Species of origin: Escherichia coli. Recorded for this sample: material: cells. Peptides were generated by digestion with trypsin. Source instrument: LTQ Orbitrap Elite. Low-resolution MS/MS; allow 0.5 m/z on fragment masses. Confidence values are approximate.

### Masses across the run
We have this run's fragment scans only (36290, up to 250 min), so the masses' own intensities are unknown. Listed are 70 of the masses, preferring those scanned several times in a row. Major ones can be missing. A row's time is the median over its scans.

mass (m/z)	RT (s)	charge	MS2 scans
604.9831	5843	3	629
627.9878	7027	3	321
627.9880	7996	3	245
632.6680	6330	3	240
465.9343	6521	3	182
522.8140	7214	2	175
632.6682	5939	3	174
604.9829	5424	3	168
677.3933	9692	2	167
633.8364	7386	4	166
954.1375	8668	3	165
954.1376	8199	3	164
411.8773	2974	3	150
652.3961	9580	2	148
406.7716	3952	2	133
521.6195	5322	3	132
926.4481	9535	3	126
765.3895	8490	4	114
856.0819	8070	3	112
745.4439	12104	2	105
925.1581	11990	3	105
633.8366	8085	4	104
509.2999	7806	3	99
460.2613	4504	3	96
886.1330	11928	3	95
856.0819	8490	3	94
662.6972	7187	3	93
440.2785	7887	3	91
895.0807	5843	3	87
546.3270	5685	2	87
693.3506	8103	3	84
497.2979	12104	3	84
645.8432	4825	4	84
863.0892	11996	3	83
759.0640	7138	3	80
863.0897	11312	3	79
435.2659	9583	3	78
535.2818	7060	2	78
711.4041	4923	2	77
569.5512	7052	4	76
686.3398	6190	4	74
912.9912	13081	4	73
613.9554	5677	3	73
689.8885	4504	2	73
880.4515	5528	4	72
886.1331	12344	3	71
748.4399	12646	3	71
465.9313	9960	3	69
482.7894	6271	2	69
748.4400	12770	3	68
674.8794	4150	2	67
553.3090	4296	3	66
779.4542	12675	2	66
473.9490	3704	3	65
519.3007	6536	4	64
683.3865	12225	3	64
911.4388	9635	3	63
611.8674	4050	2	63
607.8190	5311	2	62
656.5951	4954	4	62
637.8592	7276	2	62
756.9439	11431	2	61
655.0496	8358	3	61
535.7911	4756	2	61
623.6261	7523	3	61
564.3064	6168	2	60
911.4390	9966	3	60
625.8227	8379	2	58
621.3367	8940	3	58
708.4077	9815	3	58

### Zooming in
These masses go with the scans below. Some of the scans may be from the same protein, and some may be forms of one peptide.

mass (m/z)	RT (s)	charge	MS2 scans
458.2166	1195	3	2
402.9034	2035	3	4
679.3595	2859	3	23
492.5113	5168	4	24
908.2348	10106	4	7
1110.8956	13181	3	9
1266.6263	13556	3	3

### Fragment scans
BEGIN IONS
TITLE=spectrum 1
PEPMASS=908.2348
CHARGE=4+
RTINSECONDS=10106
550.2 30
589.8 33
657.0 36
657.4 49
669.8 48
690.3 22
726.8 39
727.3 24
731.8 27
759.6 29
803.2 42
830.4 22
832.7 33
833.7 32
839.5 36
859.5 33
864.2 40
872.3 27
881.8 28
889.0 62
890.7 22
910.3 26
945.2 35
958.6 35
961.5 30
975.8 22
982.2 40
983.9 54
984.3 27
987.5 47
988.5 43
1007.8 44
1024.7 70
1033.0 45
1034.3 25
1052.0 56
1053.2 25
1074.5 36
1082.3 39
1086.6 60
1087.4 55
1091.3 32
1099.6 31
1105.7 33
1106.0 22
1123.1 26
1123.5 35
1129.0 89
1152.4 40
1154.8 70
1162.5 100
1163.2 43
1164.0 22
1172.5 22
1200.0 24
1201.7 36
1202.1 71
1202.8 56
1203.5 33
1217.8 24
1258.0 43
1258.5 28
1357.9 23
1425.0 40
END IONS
Assigned peaks: b24++ 1202.1, b18++ 889.0, b21++ 1052.0, y19++ 983.9, b14++ 669.8, y10 987.5, y8 803.2, b17++ 832.7, b25++ 1258.5, y21+++ 727.3, b27++ 1357.9
Peptide: VAGEALSRPVVSDGLVLIHTSN(deam)GQLQALNEADGAVK
P(correct): 80%
Next best: VAGEALSRPVVSDGLVLIHTSNGQ(deam)LQALNEADGAVK - 5%
The doubt is over which residue is modified.

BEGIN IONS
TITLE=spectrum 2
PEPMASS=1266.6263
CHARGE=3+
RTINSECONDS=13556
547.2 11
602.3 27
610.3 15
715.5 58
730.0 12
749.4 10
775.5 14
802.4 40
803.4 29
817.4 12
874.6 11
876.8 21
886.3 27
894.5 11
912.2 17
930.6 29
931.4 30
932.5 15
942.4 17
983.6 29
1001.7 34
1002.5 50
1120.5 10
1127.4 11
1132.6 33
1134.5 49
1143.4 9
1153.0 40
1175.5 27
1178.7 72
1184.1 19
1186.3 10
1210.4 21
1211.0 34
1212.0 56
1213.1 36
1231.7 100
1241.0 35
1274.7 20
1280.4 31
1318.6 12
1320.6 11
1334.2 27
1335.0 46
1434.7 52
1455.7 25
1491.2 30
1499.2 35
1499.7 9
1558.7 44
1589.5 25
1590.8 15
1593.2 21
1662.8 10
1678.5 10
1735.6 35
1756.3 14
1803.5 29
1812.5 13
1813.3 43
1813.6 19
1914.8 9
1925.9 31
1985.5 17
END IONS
Assigned peaks: y5 715.5, y27++ or b28++ 1434.7, y6 802.4, b30++ 1499.2, b24++ 1211.0, y9 1001.7, y10 1132.6, y28++ 1491.2, b35-H2O++ 1803.5, y8 or b9 930.6, b23++ 1175.5, y4 602.3, b15-H2O 1455.7, b34++ 1756.3, b35++ 1812.5, b8 817.4, b33++ 1662.8
Peptide: SEN(deam)GLLTTIAC(cam)GPTGEVNYALEGAVFMAGASIQWLR
P(correct): 55%
Next best: none found

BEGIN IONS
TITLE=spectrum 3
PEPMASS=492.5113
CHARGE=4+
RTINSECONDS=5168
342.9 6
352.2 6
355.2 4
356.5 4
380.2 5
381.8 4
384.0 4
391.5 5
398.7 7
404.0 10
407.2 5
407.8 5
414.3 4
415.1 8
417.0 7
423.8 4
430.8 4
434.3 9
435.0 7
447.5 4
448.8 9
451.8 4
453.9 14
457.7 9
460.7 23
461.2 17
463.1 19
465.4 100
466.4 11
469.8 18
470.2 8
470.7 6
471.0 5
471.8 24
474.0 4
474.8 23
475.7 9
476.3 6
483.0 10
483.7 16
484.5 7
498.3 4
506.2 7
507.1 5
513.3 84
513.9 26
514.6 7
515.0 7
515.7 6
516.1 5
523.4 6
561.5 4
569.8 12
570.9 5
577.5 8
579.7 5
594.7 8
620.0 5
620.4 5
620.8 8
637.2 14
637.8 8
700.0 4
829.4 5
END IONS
Assigned peaks: y10++ 513.3, b9++ 471.8, y9++ 469.8, y11++ 569.8, y8++ 434.3, b12-H2O++ 577.5, b8 829.4
Peptide: NTHGTGC(cam)TLSAALAALRPR
P(correct): 90%
Next best: none found

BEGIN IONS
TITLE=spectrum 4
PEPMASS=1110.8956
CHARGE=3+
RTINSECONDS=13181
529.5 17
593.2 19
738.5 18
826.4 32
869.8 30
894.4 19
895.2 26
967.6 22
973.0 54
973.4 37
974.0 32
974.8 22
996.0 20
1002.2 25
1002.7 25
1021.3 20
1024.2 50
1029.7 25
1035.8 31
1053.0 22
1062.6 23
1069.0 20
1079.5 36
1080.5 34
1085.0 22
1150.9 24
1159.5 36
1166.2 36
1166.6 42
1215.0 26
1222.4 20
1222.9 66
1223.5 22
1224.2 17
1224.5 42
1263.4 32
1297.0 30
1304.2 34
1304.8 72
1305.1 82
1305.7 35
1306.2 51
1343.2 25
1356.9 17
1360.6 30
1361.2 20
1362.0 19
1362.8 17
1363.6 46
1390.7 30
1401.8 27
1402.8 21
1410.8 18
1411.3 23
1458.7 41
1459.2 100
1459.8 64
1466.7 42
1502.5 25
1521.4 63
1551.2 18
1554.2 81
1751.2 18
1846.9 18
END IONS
Assigned peaks: y26++ 1459.2, y22++ 1222.9, y26+++ 973.0, y12 1458.7, y17++ 973.4, y19++ 1079.5, y23++ 1304.2, y28+++ 1035.8, y23+++ 869.8, y24++ 1360.6, y11 1401.8, y15++ 895.2, y27+++ 1002.2, b9 1002.7, y27++ 1502.5, y11 M+1 1402.8, y16 1846.9
Peptide: LLTSPVLYN(deam)GNLVVGDSEGYLHWINVEDGR
P(correct): 75%
Next best: LLTSPVLYNGN(deam)LVVGDSEGYLHWINVEDGR - 10%
The doubt is over which residue is modified.

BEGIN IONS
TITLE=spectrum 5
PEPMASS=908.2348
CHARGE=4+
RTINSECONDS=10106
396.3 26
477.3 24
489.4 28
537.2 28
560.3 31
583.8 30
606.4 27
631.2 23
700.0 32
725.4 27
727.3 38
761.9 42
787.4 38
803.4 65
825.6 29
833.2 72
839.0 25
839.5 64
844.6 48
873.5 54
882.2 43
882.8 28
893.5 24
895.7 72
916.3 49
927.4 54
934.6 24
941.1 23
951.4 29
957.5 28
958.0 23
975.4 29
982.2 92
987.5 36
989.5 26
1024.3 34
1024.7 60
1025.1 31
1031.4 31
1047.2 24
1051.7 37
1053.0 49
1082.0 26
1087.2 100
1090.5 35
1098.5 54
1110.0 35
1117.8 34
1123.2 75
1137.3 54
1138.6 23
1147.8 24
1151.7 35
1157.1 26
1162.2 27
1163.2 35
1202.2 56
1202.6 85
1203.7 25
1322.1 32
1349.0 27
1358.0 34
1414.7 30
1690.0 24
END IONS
Assigned peaks: y8 803.4, y18++ 927.4, y9 916.3, y21+++ 727.3, b21++ 1051.7, y10 987.5, y21++ 1090.5, b30+++ 1024.3, b27++ 1358.0, b26++ 1322.1, y6 560.3, b28++ or y28-H2O++ 1414.7, b12++ 583.8, y5 489.4, b19++ 957.5, b35+++ 1162.2
Peptide: VAGEALSRPVVSDGLVLIHTSN(deam)GQLQALNEADGAVK
P(correct): 70%
Next best: VAGEALSRPVVSDGLVLIHTSNGQ(deam)LQALNEADGAVK - 10%; VAGEALSRPVVSDGLVLIHTSNGQLQ(deam)ALNEADGAVK - 10%
The doubt is over which residue is modified.

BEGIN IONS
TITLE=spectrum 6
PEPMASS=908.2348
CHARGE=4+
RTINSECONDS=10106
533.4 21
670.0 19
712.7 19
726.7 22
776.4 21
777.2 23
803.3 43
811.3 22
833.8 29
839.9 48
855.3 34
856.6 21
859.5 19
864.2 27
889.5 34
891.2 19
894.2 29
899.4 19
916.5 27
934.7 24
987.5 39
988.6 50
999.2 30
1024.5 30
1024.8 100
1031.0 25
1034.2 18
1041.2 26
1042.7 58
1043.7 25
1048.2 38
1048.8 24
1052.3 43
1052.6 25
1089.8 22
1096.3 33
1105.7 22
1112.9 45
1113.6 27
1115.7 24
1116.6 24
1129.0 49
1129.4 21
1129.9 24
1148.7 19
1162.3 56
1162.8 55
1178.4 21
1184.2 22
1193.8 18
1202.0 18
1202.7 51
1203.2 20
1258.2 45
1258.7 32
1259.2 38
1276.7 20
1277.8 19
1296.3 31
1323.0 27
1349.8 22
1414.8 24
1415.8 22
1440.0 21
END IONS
Assigned peaks: b35+++ 1162.3, b25++ 1258.2, y8 803.3, y10 987.5, b31+++ 1048.2, b18++ 889.5, b20-H2O++ 999.2, y9 916.5, y11 1115.7, b15++ 726.7, b12-H2O 1148.7, y9-NH3 899.4, b14++ 670.0, b24++ 1202.0
Peptide: VAGEALSRPVVSDGLVLIHTSN(deam)GQLQALNEADGAVK
P(correct): 25%
Next best: none found

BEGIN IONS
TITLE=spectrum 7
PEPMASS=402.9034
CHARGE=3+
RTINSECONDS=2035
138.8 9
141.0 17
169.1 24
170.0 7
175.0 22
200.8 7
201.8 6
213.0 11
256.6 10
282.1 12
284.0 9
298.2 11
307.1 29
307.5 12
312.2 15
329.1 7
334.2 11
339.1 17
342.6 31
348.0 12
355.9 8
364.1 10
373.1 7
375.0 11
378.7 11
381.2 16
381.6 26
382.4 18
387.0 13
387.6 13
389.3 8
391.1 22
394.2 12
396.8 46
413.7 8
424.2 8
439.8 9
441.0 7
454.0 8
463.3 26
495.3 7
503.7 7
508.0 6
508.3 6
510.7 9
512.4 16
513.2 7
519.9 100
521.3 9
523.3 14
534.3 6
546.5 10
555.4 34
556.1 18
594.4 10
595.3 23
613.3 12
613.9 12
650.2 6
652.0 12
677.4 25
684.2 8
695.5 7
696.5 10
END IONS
Assigned peaks: precursor-H2O+++ 396.8, y1 175.0, b3-H2O 381.2, b4 512.4, b5 613.3, y5++ or b5-H2O++ 298.2, b4++ 256.6, y5 594.4, b4-NH3 495.3, y6 695.5, b9-H2O++ 508.0
Peptide: RLELTGSKFR
P(correct): 90%
Next best: none found

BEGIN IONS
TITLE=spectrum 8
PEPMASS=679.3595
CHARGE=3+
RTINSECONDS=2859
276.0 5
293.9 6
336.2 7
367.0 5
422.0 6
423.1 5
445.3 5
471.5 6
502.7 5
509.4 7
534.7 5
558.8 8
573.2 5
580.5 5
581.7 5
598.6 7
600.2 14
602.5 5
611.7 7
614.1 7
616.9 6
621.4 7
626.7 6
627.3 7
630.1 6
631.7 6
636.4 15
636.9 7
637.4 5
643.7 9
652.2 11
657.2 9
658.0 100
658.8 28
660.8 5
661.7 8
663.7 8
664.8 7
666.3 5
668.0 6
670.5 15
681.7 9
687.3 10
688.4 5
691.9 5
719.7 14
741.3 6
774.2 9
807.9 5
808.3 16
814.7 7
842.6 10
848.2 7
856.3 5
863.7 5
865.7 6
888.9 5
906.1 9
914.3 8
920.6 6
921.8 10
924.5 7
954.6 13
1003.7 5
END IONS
Assigned peaks: b15++ 808.3, y5 636.4, b5 600.2, y17++ 954.6, b6 687.3, y16++ 906.1, b10++ 558.8, y2 293.9, b6 M+1 688.4
Peptide: KPQFVSPGQM(ox)GNIVDKFK
P(correct): 99%
Next best: none found

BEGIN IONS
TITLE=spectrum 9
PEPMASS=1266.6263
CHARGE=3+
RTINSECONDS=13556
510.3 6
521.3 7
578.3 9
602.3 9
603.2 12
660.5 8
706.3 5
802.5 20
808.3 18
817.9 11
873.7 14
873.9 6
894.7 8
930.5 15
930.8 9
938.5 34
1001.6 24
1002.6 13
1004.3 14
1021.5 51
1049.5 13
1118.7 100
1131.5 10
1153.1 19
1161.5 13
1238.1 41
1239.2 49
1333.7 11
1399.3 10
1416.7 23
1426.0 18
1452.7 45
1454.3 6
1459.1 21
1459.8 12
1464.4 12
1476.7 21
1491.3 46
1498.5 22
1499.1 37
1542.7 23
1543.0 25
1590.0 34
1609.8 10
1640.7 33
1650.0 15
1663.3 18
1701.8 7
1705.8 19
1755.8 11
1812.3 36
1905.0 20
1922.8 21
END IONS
Assigned peaks: y28++ 1491.3, b30++ 1499.1, b35++ 1812.3, b32-H2O++ 1590.0, y9 or b10 1001.6, b31++ 1542.7, b14 1416.7, y6 802.5, y32++ 1705.8, y27-H2O++ or b28-H2O++ 1426.0, y8 or b9 930.5, y7 873.7, y19++ 1049.5, b11 1161.5, b26++ 1333.7, b34++ 1755.8, y26++ or b27++ 1399.3, y4 602.3, b17 1701.8, b29-H2O++ 1454.3
Peptide: SEN(deam)GLLTTIAC(cam)GPTGEVNYALEGAVFMAGASIQWLR
P(correct): 70%
Next best: none found

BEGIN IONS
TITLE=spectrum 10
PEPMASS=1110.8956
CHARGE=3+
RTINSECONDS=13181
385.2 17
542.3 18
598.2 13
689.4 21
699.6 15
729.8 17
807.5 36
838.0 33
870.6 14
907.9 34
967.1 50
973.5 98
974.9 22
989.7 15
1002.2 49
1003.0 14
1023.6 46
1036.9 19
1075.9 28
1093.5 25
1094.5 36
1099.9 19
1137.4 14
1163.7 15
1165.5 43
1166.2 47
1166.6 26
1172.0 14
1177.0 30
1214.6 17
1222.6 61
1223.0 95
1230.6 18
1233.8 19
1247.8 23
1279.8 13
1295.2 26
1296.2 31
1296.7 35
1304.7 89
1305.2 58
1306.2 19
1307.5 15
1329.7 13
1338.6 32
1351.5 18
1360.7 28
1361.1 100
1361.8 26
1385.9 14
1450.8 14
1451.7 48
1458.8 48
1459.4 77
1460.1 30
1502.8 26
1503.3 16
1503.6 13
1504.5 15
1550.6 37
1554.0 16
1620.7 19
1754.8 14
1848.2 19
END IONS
Assigned peaks: y24++ 1361.1, y17++ 973.5, y22++ 1223.0, y27+++ 1002.2, y12 or y26++ 1458.8, y21++ 1165.5, b28++ 1550.6, b21-H2O++ 1094.5, y24+++ 907.9, y14++ 838.0, y23-H2O++ 1295.2, y6 689.4, y12++ 729.8, b22++ 1172.0, b13 1385.9
Peptide: LLTSPVLYN(deam)GNLVVGDSEGYLHWINVEDGR
P(correct): 50%
Next best: LLTSPVLYNGN(deam)LVVGDSEGYLHWINVEDGR - 20%
The doubt is over which residue is modified.

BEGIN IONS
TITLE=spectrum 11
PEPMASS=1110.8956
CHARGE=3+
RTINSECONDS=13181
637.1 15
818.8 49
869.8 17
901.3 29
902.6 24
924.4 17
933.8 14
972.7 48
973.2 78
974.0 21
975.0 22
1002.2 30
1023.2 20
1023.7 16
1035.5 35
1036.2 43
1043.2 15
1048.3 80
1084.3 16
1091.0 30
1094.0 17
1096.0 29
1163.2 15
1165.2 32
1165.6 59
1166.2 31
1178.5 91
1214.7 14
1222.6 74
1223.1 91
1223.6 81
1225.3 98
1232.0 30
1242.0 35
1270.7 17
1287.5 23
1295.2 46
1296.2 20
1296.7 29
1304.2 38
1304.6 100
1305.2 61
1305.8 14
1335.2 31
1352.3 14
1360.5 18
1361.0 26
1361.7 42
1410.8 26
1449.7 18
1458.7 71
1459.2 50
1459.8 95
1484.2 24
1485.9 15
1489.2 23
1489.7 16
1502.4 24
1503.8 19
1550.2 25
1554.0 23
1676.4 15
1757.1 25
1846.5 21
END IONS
Assigned peaks: y12 1459.8, y22++ 1223.1, y26++ 1458.7, y21++ 1165.6, y23++ 1304.2, y28+++ 1035.5, y27+++ 1002.2, y24++ 1361.0, b28++ 1550.2, y27++ 1502.4, y17++ 974.0, y26-H2O++ 1449.7, b21-H2O++ 1094.0, y16++ 924.4, y18++ 1023.7
Peptide: LLTSPVLYNGNLVVGDSEGYLHWIN(deam)VEDGR
P(correct): 55%
Next best: none found

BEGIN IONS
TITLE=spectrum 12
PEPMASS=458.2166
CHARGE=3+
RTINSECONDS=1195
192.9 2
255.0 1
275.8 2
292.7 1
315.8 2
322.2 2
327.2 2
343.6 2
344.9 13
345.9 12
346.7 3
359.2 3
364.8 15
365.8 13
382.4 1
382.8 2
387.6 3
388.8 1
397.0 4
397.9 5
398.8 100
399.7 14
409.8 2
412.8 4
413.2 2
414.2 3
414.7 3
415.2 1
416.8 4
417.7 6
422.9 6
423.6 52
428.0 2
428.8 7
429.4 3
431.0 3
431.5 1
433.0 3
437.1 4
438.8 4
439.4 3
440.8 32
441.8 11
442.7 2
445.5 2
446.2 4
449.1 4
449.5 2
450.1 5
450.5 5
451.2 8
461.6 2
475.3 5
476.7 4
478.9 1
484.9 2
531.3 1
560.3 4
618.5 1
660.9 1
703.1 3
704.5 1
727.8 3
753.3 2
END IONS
Assigned peaks: nothing assigned
Peptide: unknown

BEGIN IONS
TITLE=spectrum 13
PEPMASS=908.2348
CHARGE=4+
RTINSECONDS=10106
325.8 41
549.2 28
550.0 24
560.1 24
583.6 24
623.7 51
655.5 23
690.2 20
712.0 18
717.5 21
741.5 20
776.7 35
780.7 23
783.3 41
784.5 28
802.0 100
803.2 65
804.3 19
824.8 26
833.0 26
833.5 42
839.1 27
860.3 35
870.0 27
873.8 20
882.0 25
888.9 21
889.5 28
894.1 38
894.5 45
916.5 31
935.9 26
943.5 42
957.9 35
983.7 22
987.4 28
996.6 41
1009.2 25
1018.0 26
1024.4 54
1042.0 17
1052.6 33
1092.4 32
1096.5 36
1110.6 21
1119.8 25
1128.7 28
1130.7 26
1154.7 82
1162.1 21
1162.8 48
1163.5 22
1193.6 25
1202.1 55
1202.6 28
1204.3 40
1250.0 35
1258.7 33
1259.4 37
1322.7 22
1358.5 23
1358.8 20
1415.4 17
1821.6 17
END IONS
Assigned peaks: nothing assigned
Peptide: no reliable match

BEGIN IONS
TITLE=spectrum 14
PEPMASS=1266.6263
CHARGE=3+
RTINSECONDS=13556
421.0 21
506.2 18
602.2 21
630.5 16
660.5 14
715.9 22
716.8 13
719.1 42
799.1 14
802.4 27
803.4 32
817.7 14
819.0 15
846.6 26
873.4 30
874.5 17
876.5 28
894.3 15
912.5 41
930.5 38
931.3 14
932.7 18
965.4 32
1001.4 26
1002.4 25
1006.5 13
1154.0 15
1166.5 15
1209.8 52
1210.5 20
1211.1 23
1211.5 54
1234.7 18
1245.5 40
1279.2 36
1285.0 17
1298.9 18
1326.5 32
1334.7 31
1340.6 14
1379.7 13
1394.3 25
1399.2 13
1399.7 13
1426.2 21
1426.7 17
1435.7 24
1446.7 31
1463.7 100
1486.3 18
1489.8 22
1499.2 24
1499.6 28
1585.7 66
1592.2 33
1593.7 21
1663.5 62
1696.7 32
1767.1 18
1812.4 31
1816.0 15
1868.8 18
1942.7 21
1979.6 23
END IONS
Assigned peaks: b29++ 1463.7, b16-NH3 1585.7, b9-H2O or y8-H2O 912.5, y8 930.5, y30++ 1592.2, b35++ 1812.4, y7 873.4, y6 802.4, y9 or b10 1001.4, b30++ 1499.2, b30-H2O++ or y14-NH3 1489.8, y4 602.2, b24++ 1210.5, y7 M+1 874.5, y21-H2O++ 1154.0, b18 1816.0, y8 M+1 931.3, y26++ or b27++ 1399.2
Peptide: SEN(deam)GLLTTIAC(cam)GPTGEVNYALEGAVFMAGASIQWLR
P(correct): 40%
Next best: SENGLLTTIAC(cam)GPTGEVN(deam)YALEGAVFMAGASIQWLR - 15%
The doubt is over which residue is modified.

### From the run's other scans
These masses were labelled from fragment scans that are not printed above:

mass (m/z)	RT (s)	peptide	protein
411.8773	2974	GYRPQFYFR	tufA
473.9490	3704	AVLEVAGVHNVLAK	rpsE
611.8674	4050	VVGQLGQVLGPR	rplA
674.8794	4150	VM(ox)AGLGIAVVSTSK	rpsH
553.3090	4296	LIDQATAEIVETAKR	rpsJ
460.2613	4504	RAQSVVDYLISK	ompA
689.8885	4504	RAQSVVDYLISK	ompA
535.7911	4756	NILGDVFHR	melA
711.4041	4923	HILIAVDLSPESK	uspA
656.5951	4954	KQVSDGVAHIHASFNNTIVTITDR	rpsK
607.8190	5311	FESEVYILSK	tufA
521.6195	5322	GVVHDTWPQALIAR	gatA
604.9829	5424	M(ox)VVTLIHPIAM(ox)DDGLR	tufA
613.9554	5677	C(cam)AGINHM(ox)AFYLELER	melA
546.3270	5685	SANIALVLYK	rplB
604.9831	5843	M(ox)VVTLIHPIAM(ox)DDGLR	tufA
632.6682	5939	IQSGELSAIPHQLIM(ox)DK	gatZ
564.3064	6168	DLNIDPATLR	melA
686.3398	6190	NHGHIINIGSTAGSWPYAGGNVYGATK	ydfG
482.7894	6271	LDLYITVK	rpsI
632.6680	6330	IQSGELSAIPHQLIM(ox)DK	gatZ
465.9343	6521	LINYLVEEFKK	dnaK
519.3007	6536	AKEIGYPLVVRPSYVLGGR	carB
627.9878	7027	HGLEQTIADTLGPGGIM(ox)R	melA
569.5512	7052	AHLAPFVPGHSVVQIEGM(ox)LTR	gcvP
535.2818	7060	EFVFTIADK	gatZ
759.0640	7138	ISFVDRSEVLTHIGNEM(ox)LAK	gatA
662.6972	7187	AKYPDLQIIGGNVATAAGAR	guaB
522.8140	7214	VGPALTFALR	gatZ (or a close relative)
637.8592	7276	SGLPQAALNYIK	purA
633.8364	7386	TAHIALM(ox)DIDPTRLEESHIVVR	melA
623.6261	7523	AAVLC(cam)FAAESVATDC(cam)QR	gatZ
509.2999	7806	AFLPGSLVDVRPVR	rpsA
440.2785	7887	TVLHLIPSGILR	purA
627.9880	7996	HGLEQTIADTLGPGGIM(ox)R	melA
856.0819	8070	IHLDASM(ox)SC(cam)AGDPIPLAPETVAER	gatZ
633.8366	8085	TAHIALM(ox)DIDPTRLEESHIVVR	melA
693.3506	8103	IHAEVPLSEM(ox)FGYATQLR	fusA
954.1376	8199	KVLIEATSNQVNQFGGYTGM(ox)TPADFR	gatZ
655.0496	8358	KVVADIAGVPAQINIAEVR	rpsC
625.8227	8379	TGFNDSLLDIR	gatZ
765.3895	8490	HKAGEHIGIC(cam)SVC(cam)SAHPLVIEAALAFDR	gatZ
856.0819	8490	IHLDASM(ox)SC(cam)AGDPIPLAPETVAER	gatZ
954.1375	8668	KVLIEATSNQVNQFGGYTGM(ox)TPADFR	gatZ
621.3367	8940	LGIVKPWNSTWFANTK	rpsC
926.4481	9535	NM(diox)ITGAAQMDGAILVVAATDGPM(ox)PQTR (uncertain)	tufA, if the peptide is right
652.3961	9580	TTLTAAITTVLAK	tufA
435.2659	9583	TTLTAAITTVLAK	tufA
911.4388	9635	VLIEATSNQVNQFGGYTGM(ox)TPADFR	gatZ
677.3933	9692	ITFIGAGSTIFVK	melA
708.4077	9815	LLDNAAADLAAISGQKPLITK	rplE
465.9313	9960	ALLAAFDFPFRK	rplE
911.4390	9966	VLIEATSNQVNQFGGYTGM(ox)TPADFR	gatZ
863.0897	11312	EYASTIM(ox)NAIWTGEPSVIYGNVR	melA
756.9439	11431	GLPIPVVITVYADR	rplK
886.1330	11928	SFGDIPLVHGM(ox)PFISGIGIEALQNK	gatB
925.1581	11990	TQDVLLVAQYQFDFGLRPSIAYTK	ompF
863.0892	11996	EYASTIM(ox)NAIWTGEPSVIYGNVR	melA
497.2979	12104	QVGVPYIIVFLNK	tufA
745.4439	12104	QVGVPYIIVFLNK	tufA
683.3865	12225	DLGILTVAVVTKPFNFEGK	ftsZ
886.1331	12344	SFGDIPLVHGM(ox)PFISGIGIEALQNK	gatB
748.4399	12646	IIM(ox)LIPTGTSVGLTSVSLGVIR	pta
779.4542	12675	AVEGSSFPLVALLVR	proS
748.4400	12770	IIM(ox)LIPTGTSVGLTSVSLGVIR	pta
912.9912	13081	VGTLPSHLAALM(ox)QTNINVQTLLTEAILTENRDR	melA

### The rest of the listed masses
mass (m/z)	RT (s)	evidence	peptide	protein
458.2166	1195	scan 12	unknown	-
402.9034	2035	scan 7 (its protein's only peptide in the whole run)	RLELTGSKFR	Type IV secretion protein Rhs (Q8X4B0) (rests on one peptide)
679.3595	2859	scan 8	KPQFVSPGQM(ox)GNIVDKFK	kdsA
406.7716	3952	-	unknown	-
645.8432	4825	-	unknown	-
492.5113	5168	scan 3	NTHGTGC(cam)TLSAALAALRPR	thiD
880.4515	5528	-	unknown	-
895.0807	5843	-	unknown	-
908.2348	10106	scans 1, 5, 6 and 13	VAGEALSRPVVSDGLVLIHTSN(deam)GQLQALNEADGAVK (site uncertain)	bamB
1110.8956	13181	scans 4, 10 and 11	LLTSPVLYN(deam)GNLVVGDSEGYLHWINVEDGR (site uncertain)	bamB
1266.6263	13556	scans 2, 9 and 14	SEN(deam)GLLTTIAC(cam)GPTGEVNYALEGAVFMAGASIQWLR (uncertain)	glpK, if the peptide is right

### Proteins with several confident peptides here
- Scans 1, 4 and 5: 2 peptides of Outer membrane protein assembly factor BamB (bamB, P77774). These scans cover residues 147-182 and 326-355 of its 392 residues. Scans 6, 10 and 11 may belong here too.